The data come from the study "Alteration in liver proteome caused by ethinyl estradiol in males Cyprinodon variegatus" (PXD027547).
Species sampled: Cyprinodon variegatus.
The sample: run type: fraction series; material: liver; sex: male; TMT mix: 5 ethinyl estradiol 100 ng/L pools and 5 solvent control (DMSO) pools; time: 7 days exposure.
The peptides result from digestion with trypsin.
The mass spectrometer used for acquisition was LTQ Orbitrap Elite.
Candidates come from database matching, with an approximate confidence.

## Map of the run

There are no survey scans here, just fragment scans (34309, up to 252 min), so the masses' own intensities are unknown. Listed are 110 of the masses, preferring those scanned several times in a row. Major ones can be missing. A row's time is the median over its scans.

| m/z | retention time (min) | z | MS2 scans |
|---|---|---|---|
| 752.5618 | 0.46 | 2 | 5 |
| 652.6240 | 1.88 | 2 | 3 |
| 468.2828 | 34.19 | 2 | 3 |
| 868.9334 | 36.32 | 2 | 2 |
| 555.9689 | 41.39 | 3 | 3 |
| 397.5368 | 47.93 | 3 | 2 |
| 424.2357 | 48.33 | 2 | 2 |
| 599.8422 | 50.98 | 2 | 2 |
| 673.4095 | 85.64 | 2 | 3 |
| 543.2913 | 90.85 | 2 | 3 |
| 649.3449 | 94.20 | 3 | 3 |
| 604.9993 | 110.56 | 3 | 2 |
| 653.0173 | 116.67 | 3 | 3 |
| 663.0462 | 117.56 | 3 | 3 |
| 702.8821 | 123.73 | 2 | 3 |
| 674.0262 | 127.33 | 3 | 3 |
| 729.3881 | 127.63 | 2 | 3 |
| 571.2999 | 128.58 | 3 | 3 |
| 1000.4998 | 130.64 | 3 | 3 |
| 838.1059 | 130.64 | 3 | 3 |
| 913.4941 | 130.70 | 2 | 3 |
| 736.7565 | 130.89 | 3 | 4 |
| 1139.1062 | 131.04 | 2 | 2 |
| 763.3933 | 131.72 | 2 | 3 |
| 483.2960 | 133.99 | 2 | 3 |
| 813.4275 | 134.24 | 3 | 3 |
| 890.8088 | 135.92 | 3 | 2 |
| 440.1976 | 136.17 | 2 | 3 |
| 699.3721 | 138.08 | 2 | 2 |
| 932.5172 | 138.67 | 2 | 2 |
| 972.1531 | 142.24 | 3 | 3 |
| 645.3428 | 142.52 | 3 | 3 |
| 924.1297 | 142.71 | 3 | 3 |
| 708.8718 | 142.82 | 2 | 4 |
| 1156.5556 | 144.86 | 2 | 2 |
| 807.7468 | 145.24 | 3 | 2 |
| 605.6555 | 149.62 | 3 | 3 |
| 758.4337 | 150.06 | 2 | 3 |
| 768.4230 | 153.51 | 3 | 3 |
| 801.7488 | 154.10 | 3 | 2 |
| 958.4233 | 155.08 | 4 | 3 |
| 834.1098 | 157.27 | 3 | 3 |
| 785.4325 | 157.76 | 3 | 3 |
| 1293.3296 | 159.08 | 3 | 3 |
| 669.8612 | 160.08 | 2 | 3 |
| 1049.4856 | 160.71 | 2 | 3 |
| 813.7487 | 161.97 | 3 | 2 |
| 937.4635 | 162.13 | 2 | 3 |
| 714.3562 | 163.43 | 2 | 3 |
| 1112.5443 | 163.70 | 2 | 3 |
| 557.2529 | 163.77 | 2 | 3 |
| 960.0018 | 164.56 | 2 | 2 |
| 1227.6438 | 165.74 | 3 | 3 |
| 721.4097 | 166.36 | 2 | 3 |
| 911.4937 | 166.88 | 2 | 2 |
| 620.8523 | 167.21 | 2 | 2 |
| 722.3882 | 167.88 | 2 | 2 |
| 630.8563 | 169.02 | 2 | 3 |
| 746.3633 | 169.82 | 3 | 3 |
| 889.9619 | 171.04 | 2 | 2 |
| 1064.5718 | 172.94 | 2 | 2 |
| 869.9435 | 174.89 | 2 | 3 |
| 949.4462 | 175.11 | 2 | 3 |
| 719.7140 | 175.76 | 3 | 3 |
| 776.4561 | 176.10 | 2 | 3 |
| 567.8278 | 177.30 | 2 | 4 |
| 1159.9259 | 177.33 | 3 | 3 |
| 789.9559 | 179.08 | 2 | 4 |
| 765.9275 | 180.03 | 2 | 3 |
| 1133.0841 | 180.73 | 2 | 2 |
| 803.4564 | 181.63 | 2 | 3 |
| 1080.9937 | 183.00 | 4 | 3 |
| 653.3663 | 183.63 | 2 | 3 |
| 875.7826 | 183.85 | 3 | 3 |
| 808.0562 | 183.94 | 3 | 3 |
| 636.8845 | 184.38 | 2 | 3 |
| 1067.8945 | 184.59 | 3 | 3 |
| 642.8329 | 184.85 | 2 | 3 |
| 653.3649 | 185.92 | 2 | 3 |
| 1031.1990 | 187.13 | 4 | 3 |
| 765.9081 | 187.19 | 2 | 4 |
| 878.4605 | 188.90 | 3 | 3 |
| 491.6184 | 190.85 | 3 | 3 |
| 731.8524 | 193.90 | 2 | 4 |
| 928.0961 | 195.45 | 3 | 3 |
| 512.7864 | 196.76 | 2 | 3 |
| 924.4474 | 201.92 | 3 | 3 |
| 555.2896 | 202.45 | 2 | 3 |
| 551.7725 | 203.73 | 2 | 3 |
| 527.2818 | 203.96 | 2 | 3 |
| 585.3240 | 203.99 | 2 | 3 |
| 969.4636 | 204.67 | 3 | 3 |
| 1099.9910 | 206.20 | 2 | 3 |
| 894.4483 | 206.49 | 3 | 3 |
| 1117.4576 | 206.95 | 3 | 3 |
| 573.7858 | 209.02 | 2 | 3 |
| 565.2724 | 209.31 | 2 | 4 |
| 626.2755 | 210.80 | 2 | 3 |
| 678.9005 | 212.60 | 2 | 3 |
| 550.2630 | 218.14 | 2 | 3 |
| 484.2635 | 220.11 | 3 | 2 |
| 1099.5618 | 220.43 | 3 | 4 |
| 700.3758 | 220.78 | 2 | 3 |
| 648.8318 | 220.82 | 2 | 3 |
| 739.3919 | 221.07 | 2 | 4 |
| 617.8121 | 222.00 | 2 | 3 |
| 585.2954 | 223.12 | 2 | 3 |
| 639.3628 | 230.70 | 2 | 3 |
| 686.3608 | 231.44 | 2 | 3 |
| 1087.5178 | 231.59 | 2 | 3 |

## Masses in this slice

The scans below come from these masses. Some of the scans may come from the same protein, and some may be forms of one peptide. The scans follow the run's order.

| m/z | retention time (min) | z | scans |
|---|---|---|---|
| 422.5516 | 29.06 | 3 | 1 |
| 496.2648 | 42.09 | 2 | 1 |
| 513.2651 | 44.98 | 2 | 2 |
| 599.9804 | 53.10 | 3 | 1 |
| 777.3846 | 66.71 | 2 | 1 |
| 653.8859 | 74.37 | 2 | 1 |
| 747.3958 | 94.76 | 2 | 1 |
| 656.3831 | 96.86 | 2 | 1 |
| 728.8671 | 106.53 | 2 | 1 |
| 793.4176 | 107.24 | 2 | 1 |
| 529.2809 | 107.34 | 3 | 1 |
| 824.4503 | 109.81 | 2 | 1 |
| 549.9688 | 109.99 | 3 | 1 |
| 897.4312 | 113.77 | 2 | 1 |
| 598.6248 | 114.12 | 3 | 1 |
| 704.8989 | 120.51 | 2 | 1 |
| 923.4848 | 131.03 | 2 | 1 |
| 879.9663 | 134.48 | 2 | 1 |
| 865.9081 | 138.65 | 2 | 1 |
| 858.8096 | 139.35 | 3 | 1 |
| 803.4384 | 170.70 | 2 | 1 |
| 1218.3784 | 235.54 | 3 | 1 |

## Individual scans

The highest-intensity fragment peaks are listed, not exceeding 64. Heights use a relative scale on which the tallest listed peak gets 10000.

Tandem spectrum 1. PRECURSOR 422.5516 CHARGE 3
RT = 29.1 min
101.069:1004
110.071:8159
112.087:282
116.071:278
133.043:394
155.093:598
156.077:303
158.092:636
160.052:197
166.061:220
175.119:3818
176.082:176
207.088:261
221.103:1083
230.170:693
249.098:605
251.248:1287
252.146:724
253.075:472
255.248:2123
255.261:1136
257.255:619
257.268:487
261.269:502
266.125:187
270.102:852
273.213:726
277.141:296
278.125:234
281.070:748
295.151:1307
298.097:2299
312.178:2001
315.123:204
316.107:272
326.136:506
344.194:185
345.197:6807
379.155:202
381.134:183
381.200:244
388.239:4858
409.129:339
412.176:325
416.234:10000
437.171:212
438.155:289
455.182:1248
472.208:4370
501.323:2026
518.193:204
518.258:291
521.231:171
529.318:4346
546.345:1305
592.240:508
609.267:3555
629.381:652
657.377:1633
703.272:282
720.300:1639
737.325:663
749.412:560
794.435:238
Peptide matches:
1. [TMT6plex]-DALQHC[Carbamidomethyl]HR - 0.99
Matched peaks: 416.234 b2+, 110.071 imm(H), 345.197 b1+, 388.239 a2+, 472.208 y3+, 529.318 b3+, 175.119 y1+, 609.267 y4+, 298.097 internal-HC[Carbamidomethyl], 501.323 a3+, 312.178 y2+, 720.300 y5-NH3+, 657.377 b4+, 295.151 y2-NH3+, 455.182 y3-NH3+, 270.102 internal-HC[Carbamidomethyl]-CO, 230.170 intact tag, 737.325 y5+, 629.381 a4+, 158.092 y1-NH3+, 592.240 y4-NH3+, 133.043 imm(C(cam)), 112.087 imm(R-NH3), 794.435 b5+, 266.125 internal-QH

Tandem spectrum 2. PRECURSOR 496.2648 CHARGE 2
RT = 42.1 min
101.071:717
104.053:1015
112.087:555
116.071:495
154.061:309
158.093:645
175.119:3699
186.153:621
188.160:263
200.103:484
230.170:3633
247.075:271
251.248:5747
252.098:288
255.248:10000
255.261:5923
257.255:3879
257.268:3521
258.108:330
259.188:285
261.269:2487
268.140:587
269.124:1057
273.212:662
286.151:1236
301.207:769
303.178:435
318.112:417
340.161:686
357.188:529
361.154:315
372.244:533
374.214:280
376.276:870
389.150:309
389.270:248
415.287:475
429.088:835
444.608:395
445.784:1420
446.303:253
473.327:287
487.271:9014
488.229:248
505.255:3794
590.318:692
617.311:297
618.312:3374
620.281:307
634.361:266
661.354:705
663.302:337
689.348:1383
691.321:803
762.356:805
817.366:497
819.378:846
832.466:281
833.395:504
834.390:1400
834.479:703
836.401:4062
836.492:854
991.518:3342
Peptide matches:
1. [TMT6plex]-AADMAQR - 0.99
Matched peaks: 487.271 b3+, 505.255 y4+, 175.119 y1+, 230.170 intact tag, 618.312 b4+, 991.518 parent+, 689.348 b5+, 286.151 y2-NH3+, 104.053 imm(M), 691.321 y6+, 301.207 b1+, 101.071 imm(Q), 661.354 a5+, 590.318 a4+, 273.212 a1+, 158.093 y1-NH3+, 112.087 imm(R-NH3), 372.244 b2+, 357.188 y3-NH3+, 303.178 y2+, 318.112 internal-ADM, 389.150 internal-ADMA, 620.281 y5+, 374.214 y3+, 488.229 y4-NH3+

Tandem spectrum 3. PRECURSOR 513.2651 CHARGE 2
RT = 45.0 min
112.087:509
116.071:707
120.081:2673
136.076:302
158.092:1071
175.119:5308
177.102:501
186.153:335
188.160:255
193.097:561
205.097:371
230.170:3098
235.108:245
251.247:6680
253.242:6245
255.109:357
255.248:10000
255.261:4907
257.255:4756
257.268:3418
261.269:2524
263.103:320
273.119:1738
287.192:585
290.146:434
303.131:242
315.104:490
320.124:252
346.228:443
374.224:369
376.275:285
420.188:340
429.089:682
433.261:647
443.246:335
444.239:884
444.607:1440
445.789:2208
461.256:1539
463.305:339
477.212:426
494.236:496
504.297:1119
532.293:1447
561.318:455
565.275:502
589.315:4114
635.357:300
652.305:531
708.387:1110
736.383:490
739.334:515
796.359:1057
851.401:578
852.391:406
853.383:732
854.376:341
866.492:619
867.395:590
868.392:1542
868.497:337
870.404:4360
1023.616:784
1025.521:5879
Peptide matches:
1. [TMT6plex]-GSSAGFDR - 0.99
Matched peaks: 1025.521 parent+, 175.119 y1+, 589.315 b5+, 230.170 intact tag, 120.081 imm(F), 273.119 y2-NH3+, 461.256 b3+, 532.293 b4+, 504.297 a4+, 708.387 a6+, 158.092 y1-NH3+, 433.261 a3+, 287.192 b1+, 652.305 y6+, 739.334 y7+, 112.087 imm(R-NH3), 565.275 y5+, 494.236 y4+, 736.383 b6+, 561.318 a5+, 346.228 a2+, 290.146 y2+, 477.212 y4-NH3+, 374.224 b2+, 420.188 y3-NH3+, 443.246 b3-H2O+, 320.124 internal-GFD, 303.131 internal-SSAG

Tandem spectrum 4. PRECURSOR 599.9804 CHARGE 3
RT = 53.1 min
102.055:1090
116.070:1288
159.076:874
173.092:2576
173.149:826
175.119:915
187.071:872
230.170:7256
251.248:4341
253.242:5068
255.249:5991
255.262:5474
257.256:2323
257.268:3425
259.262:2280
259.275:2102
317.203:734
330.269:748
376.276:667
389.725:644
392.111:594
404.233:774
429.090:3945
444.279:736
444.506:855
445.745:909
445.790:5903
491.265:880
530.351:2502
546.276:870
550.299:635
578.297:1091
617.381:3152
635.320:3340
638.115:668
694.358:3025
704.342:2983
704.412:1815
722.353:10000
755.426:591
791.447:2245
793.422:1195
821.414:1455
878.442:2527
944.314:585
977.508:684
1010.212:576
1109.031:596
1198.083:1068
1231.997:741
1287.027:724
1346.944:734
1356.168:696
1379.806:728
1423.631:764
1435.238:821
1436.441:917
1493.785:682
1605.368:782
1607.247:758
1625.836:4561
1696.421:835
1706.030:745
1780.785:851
Peptide matches:
1. [TMT6plex]-SSSSGSVGESSSK[TMT6plex]GP - 0.99
Matched peaks: 722.353 b6+, 230.170 intact tag, 1625.836 b13+, 635.320 b5+, 617.381 y4+, 694.358 a6+, 704.342 b6-H2O+, 173.092 y2+, 878.442 b8+, 530.351 y3+, 791.447 y6+, 704.412 y5+, 821.414 b7+, 116.070 y1+, 793.422 a7+, 578.297 b4+, 102.055 imm(E), 491.265 b3+, 404.233 b2+, 317.203 b1+, 977.508 y8+, 550.299 a4+

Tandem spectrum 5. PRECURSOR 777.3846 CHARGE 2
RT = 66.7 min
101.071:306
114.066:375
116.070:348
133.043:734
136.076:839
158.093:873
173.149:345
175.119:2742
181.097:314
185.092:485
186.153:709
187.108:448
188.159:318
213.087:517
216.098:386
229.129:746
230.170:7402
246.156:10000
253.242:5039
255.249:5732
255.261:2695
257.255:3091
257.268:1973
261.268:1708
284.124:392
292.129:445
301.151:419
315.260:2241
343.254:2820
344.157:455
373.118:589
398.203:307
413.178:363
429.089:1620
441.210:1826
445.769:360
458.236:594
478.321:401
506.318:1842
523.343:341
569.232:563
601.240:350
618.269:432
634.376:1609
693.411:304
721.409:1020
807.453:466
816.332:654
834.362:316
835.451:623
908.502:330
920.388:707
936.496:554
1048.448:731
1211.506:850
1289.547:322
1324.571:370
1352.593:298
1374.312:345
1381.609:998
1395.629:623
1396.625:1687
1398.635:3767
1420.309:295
Peptide matches:
1. [TMT6plex]-LYQSNTC[Carbamidomethyl]PDAR - 0.99
Matched peaks: 246.156 y2+, 230.170 intact tag, 343.254 b1+, 175.119 y1+, 315.260 a1+, 506.318 b2+, 441.210 y4-NH3+, 634.376 b3+, 721.409 b4+, 158.093 y1-NH3+, 1211.506 y10+, 136.076 imm(Y), 229.129 y2-NH3+, 133.043 imm(C(cam)), 1048.448 y9+, 920.388 y8+, 816.332 y7-NH3+, 835.451 b5+, 458.236 y4+, 373.118 internal-C[Carbamidomethyl]PD, 936.496 b6+, 213.087 internal-PD, 185.092 internal-PD-CO, 807.453 a5+, 344.157 y3-NH3+, 292.129 internal-YQ, 618.269 y5+, 478.321 a2+, 284.124 internal-PDA, 216.098 internal-QS, 601.240 y5-NH3+, 908.502 a6+, 101.071 imm(Q), 693.411 a4+

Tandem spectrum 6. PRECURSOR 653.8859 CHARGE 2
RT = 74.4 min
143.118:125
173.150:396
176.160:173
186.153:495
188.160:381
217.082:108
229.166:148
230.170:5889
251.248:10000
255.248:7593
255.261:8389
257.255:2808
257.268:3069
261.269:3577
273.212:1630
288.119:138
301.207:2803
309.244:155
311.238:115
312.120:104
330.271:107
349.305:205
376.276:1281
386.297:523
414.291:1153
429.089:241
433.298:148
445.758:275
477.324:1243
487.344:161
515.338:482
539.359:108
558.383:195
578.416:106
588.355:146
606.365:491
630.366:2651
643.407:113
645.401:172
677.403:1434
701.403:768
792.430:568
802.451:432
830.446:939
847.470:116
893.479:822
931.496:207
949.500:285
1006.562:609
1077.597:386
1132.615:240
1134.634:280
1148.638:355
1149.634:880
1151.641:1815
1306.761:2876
Peptide matches:
1. [TMT6plex]-ALTDAETK[TMT6plex] - 0.99
Matched peaks: 230.170 intact tag, 1306.761 parent+, 301.207 b1+, 630.366 b4+, 273.212 a1+, 677.403 y4+, 376.276 y1+, 477.324 y2+, 414.291 b2+, 830.446 b6+, 893.479 y6+, 701.403 b5+, 1006.562 y7+, 792.430 y5+, 386.297 a2+, 606.365 y3+, 515.338 b3+, 802.451 a6+, 931.496 b7+, 487.344 a3+, 588.355 y3-H2O+, 288.119 internal-TDA

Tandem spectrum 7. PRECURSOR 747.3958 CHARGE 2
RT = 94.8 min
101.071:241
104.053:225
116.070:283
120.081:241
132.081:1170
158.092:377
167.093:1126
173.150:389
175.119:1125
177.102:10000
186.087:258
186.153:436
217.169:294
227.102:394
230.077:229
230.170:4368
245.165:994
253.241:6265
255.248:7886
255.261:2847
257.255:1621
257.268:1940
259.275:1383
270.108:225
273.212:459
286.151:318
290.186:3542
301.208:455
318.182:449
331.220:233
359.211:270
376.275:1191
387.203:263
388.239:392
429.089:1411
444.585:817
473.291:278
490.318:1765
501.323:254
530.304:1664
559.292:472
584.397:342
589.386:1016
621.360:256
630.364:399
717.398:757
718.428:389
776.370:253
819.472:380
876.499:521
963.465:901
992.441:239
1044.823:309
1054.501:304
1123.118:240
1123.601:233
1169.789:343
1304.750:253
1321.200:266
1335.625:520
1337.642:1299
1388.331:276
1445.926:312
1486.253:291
Peptide matches: unidentified

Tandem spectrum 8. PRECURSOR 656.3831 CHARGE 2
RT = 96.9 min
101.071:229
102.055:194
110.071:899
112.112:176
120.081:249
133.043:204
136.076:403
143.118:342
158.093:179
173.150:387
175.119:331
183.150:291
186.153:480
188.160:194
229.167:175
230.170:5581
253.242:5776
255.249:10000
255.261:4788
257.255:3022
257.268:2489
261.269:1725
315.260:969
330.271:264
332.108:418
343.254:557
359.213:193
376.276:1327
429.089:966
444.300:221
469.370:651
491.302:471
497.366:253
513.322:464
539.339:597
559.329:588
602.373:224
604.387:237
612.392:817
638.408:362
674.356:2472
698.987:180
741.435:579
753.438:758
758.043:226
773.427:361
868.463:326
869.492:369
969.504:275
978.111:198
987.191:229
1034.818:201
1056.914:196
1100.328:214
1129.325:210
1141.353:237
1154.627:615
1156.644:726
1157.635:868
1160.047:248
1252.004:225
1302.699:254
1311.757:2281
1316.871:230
Peptide matches:
1. [TMT6plex]-LTDDVYK[TMT6plex] - 0.99
Matched peaks: 230.170 intact tag, 674.356 b4+, 1311.757 parent+, 376.276 y1+, 315.260 a1+, 753.438 y4+, 539.339 y2+, 559.329 b3+, 343.254 b1+, 136.076 imm(Y), 638.408 y3+, 773.427 b5+, 868.463 y5+, 969.504 y6+, 444.300 b2+

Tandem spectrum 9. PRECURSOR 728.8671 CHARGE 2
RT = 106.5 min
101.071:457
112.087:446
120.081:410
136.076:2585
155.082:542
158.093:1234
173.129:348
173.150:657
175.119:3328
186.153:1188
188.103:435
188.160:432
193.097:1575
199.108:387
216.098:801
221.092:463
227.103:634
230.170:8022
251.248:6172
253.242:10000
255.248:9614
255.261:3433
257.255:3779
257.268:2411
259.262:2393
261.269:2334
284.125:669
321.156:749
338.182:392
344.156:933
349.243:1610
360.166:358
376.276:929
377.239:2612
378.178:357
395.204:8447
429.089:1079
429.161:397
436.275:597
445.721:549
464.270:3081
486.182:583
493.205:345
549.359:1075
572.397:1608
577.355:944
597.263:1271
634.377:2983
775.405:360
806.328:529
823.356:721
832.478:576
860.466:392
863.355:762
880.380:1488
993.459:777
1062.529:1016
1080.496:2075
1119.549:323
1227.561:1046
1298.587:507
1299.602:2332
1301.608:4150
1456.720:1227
Peptide matches:
1. [TMT6plex]-FSIGPESDGYR - 0.99
Matched peaks: 395.204 y3+, 230.170 intact tag, 175.119 y1+, 464.270 b2+, 634.377 b4+, 377.239 b1+, 136.076 imm(Y), 1080.496 y10+, 349.243 a1+, 880.380 y8+, 597.263 y5+, 158.093 y1-NH3+, 1456.720 parent+, 549.359 a3+, 1062.529 b8+, 577.355 b3+, 993.459 y9+, 863.355 y8-NH3+, 321.156 y2-NH3+, 823.356 y7+, 284.125 internal-GPE, 436.275 a2+, 486.182 internal-PESDG, 832.478 a6+, 806.328 y7-NH3+, 112.087 imm(R-NH3), 120.081 imm(F), 429.161 internal-PESD, 860.466 b6+, 338.182 y2+, 378.178 y3-NH3+, 493.205 y4-NH3+, 1119.549 b9+

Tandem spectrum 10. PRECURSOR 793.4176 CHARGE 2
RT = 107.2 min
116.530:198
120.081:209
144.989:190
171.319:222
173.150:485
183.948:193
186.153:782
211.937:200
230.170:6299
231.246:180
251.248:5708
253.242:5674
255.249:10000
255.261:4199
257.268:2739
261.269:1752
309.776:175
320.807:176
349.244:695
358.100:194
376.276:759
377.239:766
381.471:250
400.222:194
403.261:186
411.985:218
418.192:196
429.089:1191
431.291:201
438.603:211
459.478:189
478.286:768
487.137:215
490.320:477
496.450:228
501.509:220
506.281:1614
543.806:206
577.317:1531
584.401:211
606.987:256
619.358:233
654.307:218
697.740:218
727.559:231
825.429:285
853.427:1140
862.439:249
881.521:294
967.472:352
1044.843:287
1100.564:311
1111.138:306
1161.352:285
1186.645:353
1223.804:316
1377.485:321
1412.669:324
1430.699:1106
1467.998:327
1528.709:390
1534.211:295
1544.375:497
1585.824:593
Peptide matches:
1. [TMT6plex]-FEAFENENK[TMT6plex] - 0.90
Matched peaks: 230.170 intact tag, 506.281 b2+, 577.317 b3+, 853.427 b5+, 478.286 a2+, 377.239 b1+, 376.276 y1+, 349.244 a1+, 1585.824 parent+, 490.320 y2+, 967.472 b6+, 825.429 a5+, 862.439 y5+, 619.358 y3+, 120.081 imm(F)

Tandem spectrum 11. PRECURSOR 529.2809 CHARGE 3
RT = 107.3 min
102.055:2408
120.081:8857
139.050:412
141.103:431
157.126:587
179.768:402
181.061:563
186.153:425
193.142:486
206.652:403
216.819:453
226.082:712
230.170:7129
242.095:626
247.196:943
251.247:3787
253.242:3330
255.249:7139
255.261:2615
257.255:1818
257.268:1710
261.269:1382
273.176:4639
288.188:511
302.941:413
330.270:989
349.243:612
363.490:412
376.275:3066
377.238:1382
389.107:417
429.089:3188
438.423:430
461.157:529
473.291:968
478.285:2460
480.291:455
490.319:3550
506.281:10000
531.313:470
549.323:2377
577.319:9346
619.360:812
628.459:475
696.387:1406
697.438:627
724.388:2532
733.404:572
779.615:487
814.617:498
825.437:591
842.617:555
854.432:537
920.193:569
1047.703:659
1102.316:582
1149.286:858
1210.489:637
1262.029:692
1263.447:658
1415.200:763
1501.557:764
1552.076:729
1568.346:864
Same neutral mass as scan 10, in a different charge state and at about the same time. Recurring here: that scan's b1+, b2+, b3+, y1+, y2+ and y3+.
Peptide matches:
1. [TMT6plex]-FEAFENENK[TMT6plex] - 0.99
Matched peaks: 506.281 b2+, 577.319 b3+, 120.081 imm(F), 230.170 intact tag, 490.319 y2+, 376.275 y1+, 724.388 b4+, 478.285 a2+, 102.055 imm(E), 549.323 a3+, 696.387 a4+, 377.238 b1+, 473.291 y2-NH3+, 619.360 y3+, 349.243 a1+, 733.404 y4+

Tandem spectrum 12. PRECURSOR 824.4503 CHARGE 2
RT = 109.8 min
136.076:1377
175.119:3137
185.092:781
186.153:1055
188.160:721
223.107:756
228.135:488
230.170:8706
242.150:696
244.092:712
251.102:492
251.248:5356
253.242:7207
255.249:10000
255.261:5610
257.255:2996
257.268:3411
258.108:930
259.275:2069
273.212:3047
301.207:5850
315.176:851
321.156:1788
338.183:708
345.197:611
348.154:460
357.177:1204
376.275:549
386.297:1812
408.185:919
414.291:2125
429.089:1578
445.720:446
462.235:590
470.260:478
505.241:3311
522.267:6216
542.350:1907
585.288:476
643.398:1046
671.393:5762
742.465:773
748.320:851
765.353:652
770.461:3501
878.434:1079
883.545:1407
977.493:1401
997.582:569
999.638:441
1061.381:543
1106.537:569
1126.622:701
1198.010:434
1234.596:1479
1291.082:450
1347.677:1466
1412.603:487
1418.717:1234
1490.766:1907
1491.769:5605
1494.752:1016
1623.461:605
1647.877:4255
Peptide matches:
1. [TMT6plex]-AIQEVLNEPSYR - 0.99
Matched peaks: 230.170 intact tag, 522.267 y4+, 301.207 b1+, 671.393 b4+, 770.461 b5+, 505.241 y4-NH3+, 175.119 y1+, 273.212 a1+, 414.291 b2+, 542.350 b3+, 386.297 a2+, 321.156 y2-NH3+, 1234.596 y10+, 1347.677 y11+, 883.545 b6+, 136.076 imm(Y), 357.177 internal-QEV, 878.434 y7+, 643.398 a4+, 408.185 y3-NH3+, 748.320 y6-NH3+, 742.465 a5+, 338.183 y2+, 1126.622 b8+, 765.353 y6+, 1106.537 y9+, 997.582 b7+, 470.260 internal-IQEV, 348.154 internal-PSY

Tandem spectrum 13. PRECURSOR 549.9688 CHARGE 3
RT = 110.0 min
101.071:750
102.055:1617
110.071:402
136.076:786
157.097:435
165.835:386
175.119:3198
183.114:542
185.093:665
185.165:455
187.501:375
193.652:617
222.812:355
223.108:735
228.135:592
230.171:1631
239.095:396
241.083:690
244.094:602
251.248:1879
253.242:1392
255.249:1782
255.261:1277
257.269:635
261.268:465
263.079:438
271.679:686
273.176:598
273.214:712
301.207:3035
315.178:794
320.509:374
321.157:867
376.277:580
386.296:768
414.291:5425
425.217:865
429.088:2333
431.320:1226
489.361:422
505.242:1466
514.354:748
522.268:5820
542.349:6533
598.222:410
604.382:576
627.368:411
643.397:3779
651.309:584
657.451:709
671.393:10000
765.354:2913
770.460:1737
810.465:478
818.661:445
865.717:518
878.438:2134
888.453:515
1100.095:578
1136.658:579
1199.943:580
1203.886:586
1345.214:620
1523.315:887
The same neutral mass as scan 12, at another charge and at about the same time. The peaks in common include that scan's b2+, b3+, b4+, b5+, y1+, y4+, y6+ and y7+.
Peptide matches:
1. [TMT6plex]-AIQEVLNEPSYR - 0.99
Matched peaks: 671.393 b4+, 542.349 b3+, 522.268 y4+, 414.291 b2+, 643.397 a4+, 175.119 y1+, 301.207 b1+, 765.354 y6+, 878.438 y7+, 770.460 b5+, 230.171 intact tag, 102.055 imm(E), 505.242 y4-NH3+, 321.157 y2-NH3+, 425.217 y3+, 136.076 imm(Y), 386.296 a2+, 101.071 imm(Q), 514.354 a3+, 273.214 a1+, 185.093 internal-PS, 244.094 internal-NE, 228.135 internal-LN, 651.309 y5+, 157.097 internal-PS-CO

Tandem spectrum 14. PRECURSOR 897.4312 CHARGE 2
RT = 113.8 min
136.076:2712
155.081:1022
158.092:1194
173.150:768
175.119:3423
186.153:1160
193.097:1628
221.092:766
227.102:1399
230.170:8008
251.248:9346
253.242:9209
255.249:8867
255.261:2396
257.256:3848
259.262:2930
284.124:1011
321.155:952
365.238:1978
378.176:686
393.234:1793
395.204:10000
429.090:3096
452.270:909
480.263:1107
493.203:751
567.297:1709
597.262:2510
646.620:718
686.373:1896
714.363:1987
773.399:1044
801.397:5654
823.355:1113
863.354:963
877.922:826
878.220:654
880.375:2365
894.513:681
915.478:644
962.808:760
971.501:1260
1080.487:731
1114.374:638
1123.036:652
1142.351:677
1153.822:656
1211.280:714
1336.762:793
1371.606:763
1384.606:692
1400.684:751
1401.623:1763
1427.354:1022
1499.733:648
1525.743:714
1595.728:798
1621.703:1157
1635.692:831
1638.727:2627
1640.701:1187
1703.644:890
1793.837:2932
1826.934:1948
Relative to scan 9, the neutral mass is about 337.13 Da heavier. Recurring here: that scan's y1+, y3+, y5+, y7+, y8+ and y10+. Moved by the same mass: scan 9's b1+ to 714.363 (b4+ here), b2+ to 801.397 (b5+ here), b4+ to 971.501 (b7+ here).
Peptide matches:
1. [TMT6plex]-YSSFSIGPESDGYR - 0.99
Matched peaks: 395.204 y3+, 230.170 intact tag, 801.397 b5+, 175.119 y1+, 136.076 imm(Y), 597.262 y5+, 880.375 y8+, 714.363 b4+, 365.238 a1+, 686.373 a4+, 393.234 b1+, 1401.623 y13+, 567.297 b3+, 971.501 b7+, 158.092 y1-NH3+, 823.355 y7+, 480.263 b2+, 773.399 a5+, 284.124 internal-GPE, 863.354 y8-NH3+, 321.155 y2-NH3+, 452.270 a2+, 493.203 y4-NH3+, 1080.487 y10+, 1384.606 y13-NH3+, 378.176 y3-NH3+

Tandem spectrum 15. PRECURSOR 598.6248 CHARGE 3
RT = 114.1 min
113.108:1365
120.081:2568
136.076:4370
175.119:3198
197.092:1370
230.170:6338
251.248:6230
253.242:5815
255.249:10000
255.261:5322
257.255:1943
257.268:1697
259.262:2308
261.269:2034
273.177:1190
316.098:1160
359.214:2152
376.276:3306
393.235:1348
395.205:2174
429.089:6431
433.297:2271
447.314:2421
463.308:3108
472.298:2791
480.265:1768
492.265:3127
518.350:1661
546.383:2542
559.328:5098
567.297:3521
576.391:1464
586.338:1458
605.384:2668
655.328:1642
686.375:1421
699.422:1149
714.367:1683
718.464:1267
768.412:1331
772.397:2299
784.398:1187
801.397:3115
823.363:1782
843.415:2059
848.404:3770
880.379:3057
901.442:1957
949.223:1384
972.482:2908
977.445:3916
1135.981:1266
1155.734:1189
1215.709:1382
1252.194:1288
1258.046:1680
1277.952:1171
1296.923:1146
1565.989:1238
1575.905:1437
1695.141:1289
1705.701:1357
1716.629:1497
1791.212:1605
The same neutral mass as scan 14, at another charge and at about the same time. Shared peaks include that scan's b2+, b3+, b4+, b5+, y1+, y3+, y7+ and y8+.
Peptide matches:
1. [TMT6plex]-YSSFSIGPESDGYR - 0.99
Matched peaks: 230.170 intact tag, 136.076 imm(Y), 567.297 b3+, 175.119 y1+, 801.397 b5+, 880.379 y8+, 120.081 imm(F), 395.205 y3+, 823.363 y7+, 480.265 b2+, 714.367 b4+, 686.375 a4+, 393.235 b1+

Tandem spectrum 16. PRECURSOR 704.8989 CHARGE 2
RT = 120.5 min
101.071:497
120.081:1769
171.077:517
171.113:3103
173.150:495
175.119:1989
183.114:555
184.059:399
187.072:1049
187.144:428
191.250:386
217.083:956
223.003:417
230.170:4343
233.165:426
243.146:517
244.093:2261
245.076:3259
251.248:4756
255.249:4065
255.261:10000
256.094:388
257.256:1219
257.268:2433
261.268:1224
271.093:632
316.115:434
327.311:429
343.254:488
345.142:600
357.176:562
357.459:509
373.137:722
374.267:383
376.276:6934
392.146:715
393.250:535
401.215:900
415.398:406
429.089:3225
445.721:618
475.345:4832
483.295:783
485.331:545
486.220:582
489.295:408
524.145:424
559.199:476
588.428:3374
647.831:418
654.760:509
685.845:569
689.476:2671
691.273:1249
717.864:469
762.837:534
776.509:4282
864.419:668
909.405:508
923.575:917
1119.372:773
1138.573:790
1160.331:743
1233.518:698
Peptide matches:
1. IGADEFSTLVK[TMT6plex] - 0.99
Matched peaks: 376.276 y1+, 475.345 y2+, 230.170 intact tag, 776.509 y5+, 588.428 y3+, 171.113 b2+, 689.476 y4+, 244.093 internal-GAD, 120.081 imm(F), 923.575 y6+, 373.137 internal-GADE, 392.146 internal-DEF, 486.220 b5+, 357.176 b4+, 316.115 internal-ADE

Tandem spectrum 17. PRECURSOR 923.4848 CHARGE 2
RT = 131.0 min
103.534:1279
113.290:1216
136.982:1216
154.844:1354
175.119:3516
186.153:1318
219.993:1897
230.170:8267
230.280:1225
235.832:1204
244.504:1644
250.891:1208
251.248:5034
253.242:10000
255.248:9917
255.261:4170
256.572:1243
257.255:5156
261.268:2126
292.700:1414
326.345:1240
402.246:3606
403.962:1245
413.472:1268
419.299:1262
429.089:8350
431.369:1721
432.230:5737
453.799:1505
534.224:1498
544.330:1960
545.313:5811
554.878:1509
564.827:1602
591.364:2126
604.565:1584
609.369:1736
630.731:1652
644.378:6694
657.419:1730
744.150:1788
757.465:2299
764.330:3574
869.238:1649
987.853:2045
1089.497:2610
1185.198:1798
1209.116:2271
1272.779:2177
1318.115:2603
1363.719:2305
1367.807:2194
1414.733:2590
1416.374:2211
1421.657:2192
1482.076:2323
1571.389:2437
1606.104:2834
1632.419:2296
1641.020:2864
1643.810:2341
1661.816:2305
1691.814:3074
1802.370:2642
Peptide matches:
1. [TMT6plex]-SDLVLPLDC[Carbamidomethyl]SDVQR - 0.99
Matched peaks: 230.170 intact tag, 644.378 b4+, 545.313 b3+, 432.230 b2+, 402.246 y3+, 764.330 y6+, 175.119 y1+, 1089.497 y9+, 1414.733 y12+, 757.465 b5+

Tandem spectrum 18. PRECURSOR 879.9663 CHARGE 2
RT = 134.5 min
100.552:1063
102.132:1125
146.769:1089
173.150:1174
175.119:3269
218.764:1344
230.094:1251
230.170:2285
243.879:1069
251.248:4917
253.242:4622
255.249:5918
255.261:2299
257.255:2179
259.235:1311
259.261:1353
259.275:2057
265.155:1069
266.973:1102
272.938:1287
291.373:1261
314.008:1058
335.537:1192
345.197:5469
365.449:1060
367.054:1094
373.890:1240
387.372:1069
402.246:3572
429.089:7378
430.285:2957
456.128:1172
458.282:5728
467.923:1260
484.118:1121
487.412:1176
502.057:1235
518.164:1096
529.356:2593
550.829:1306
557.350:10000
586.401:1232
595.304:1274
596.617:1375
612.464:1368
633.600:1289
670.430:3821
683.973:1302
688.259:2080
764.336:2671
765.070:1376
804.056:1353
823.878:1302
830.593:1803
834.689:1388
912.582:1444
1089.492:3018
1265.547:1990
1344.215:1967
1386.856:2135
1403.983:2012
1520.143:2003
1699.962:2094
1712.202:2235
Compared with scan 17, the neutral mass is about 87.04 Da lighter. The peaks in common include that scan's y1+, y3+, y6+ and y9+. Shifted by that mass: scan 17's b2+ to 345.197 (b1+ here), b3+ to 458.282 (b2+ here), b4+ to 557.350 (b3+ here), b5+ to 670.430 (b4+ here).
Peptide matches:
1. [TMT6plex]-DLVLPLDC[Carbamidomethyl]SDVQR - 0.99
Matched peaks: 557.350 b3+, 458.282 b2+, 345.197 b1+, 670.430 b4+, 402.246 y3+, 175.119 y1+, 1089.492 y9+, 430.285 a2+, 764.336 y6+, 529.356 a3+, 230.170 intact tag, 688.259 internal-PLDC[Carbamidomethyl]SD

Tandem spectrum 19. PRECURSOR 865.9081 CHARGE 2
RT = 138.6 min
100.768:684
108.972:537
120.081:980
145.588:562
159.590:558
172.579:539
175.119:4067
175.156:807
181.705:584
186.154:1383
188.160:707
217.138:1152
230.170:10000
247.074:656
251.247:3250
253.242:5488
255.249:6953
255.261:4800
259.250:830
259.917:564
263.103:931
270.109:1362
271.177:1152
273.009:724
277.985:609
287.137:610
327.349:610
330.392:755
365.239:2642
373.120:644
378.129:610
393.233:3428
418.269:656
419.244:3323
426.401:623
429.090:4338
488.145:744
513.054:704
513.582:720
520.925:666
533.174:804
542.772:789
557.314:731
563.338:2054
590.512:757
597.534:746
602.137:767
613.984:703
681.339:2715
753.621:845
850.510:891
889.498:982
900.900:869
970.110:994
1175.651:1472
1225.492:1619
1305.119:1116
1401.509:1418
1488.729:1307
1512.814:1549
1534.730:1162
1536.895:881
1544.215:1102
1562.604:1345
Peptide matches:
1. [TMT6plex]-YLGPDC[Carbamidomethyl]DFDMIR - 0.75
Matched peaks: 230.170 intact tag, 175.119 y1+, 393.233 b1+, 419.244 y3+, 681.339 y5+, 365.239 a1+, 563.338 b3+, 1225.492 y10+, 270.109 internal-GPD, 271.177 y2-NH3+, 120.081 imm(F), 488.145 internal-PDC[Carbamidomethyl]D, 373.120 internal-PDC[Carbamidomethyl], 378.129 internal-DFD

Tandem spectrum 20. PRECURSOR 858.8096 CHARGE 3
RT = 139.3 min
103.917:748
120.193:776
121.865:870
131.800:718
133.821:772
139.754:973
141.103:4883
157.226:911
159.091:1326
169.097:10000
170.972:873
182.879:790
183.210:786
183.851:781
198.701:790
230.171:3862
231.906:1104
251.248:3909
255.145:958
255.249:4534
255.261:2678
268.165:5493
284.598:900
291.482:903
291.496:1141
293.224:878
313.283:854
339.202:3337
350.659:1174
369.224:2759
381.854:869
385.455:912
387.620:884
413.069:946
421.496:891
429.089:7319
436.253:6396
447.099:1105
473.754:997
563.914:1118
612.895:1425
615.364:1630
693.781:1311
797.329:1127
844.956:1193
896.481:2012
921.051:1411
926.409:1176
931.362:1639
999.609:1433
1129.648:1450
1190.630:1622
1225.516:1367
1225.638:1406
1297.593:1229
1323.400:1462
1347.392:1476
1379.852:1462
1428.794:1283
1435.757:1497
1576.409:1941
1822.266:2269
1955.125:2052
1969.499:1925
Peptide matches: unassigned

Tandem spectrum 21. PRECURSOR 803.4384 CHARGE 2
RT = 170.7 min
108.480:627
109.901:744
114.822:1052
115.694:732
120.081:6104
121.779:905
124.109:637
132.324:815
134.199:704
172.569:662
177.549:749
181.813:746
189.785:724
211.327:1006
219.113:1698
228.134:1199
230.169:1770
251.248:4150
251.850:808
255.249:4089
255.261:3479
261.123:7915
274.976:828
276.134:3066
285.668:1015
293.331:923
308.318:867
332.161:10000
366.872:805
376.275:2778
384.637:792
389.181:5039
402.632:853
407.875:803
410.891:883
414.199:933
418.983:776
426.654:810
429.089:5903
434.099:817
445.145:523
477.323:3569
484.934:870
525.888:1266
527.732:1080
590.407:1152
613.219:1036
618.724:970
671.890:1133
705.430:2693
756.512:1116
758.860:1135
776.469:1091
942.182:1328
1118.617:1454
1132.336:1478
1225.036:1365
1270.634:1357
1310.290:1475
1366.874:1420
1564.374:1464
Peptide matches:
1. [Acetyl]-AFAGVLNDADITK[TMT6plex] - 0.99
Matched peaks: 332.161 b3+, 261.123 b2+, 120.081 imm(F), 389.181 b4+, 477.323 y2+, 276.134 internal-FAG, 376.275 y1+, 705.430 y4+, 230.169 intact tag, 1118.617 y8+, 228.134 internal-AGV, 590.407 y3+, 776.469 y5+, 414.199 internal-LNDA

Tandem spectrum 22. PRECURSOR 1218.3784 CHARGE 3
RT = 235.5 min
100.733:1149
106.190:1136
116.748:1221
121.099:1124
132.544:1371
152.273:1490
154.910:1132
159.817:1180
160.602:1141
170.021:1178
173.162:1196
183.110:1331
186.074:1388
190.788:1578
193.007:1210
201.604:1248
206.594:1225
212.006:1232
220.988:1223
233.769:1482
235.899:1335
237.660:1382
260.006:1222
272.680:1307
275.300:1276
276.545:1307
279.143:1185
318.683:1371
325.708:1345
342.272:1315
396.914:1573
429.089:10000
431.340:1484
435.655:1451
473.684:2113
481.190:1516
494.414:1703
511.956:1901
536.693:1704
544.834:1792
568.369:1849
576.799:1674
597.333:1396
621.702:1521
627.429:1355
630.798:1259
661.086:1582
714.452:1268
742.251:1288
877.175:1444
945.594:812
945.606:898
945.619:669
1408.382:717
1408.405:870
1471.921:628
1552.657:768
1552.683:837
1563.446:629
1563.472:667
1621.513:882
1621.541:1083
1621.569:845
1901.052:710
Peptide matches: unknown

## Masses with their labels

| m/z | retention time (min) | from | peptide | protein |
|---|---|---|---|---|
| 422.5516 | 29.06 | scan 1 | [TMT6plex]-DALQHC[Carbamidomethyl]HR | Alanine--glyoxylate aminotransferase (A0A3Q2GMP5) |
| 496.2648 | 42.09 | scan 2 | [TMT6plex]-AADMAQR | Alanine--glyoxylate aminotransferase (A0A3Q2GMP5) |
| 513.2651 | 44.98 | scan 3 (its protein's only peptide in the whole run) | [TMT6plex]-GSSAGFDR | Proteasome subunit alpha type (A0A3Q2CV74) (rests on one peptide) |
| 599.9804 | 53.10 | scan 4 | [TMT6plex]-SSSSGSVGESSSK[TMT6plex]GP | KRT10 of Homo sapiens (or a close relative), a contaminant |
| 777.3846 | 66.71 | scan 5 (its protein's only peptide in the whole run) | [TMT6plex]-LYQSNTC[Carbamidomethyl]PDAR | Ceramide synthase 5 (A0A3Q2D2E6) (rests on one peptide) |
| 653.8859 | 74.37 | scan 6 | [TMT6plex]-ALTDAETK[TMT6plex] | Parvalbumin (A0A3Q2E620) |
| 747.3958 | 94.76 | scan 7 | no label | - |
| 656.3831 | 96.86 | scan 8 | [TMT6plex]-LTDDVYK[TMT6plex] | ATP-binding cassette, sub-family B (MDR/TAP), member 4 (A0A3Q2C7V3) |
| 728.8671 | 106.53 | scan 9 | [TMT6plex]-FSIGPESDGYR | Microfibril associated protein 4 (A0A3Q2CUR8) |
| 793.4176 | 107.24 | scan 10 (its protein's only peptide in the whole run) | [TMT6plex]-FEAFENENK[TMT6plex] | Vacuolar protein sorting-associated protein 29 (A0A3Q2DBW8) (rests on one peptide) |
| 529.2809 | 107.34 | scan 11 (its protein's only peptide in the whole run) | [TMT6plex]-FEAFENENK[TMT6plex] | Vacuolar protein sorting-associated protein 29 (A0A3Q2DBW8) (rests on one peptide) |
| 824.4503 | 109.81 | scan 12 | [TMT6plex]-AIQEVLNEPSYR | UDP-glucuronosyltransferase (A0A3Q2DAY7) |
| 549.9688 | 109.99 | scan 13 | [TMT6plex]-AIQEVLNEPSYR | UDP-glucuronosyltransferase (A0A3Q2DAY7) |
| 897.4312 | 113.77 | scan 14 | [TMT6plex]-YSSFSIGPESDGYR | Microfibril associated protein 4 (A0A3Q2CUR8) |
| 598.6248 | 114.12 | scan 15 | [TMT6plex]-YSSFSIGPESDGYR | Microfibril associated protein 4 (A0A3Q2CUR8) |
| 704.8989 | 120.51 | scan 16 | IGADEFSTLVK[TMT6plex] | Parvalbumin (A0A3Q2E620) |
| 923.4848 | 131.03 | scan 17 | [TMT6plex]-SDLVLPLDC[Carbamidomethyl]SDVQR | Microfibril associated protein 4 (A0A3Q2CUR8) |
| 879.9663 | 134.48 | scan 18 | [TMT6plex]-DLVLPLDC[Carbamidomethyl]SDVQR | Microfibril associated protein 4 (A0A3Q2CUR8) |
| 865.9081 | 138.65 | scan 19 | [TMT6plex]-YLGPDC[Carbamidomethyl]DFDMIR (uncertain) | UDP-glucuronosyltransferase (A0A3Q2DAY7), if the peptide is right |
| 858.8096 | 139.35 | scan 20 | no label | - |
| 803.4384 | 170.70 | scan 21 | [Acetyl]-AFAGVLNDADITK[TMT6plex] | Parvalbumin (A0A3Q2E620) |
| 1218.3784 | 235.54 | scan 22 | no label | - |

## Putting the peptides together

- Scans 1 and 2: 2 peptides of Alanine--glyoxylate aminotransferase (A0A3Q2GMP5). These scans cover residues 110-116 and 381-388 of its 391 residues.
- Scans 6, 16 and 21: 3 peptides of Parvalbumin (A0A3Q2E620). These scans cover residues 2-14, 75-82 and 96-106 of its 107 residues.
- Scans 9, 14, 15, 17 and 18: 4 peptides of Microfibril associated protein 4 (A0A3Q2CUR8). These scans cover residues 5-18 and 117-130 of its 221 residues.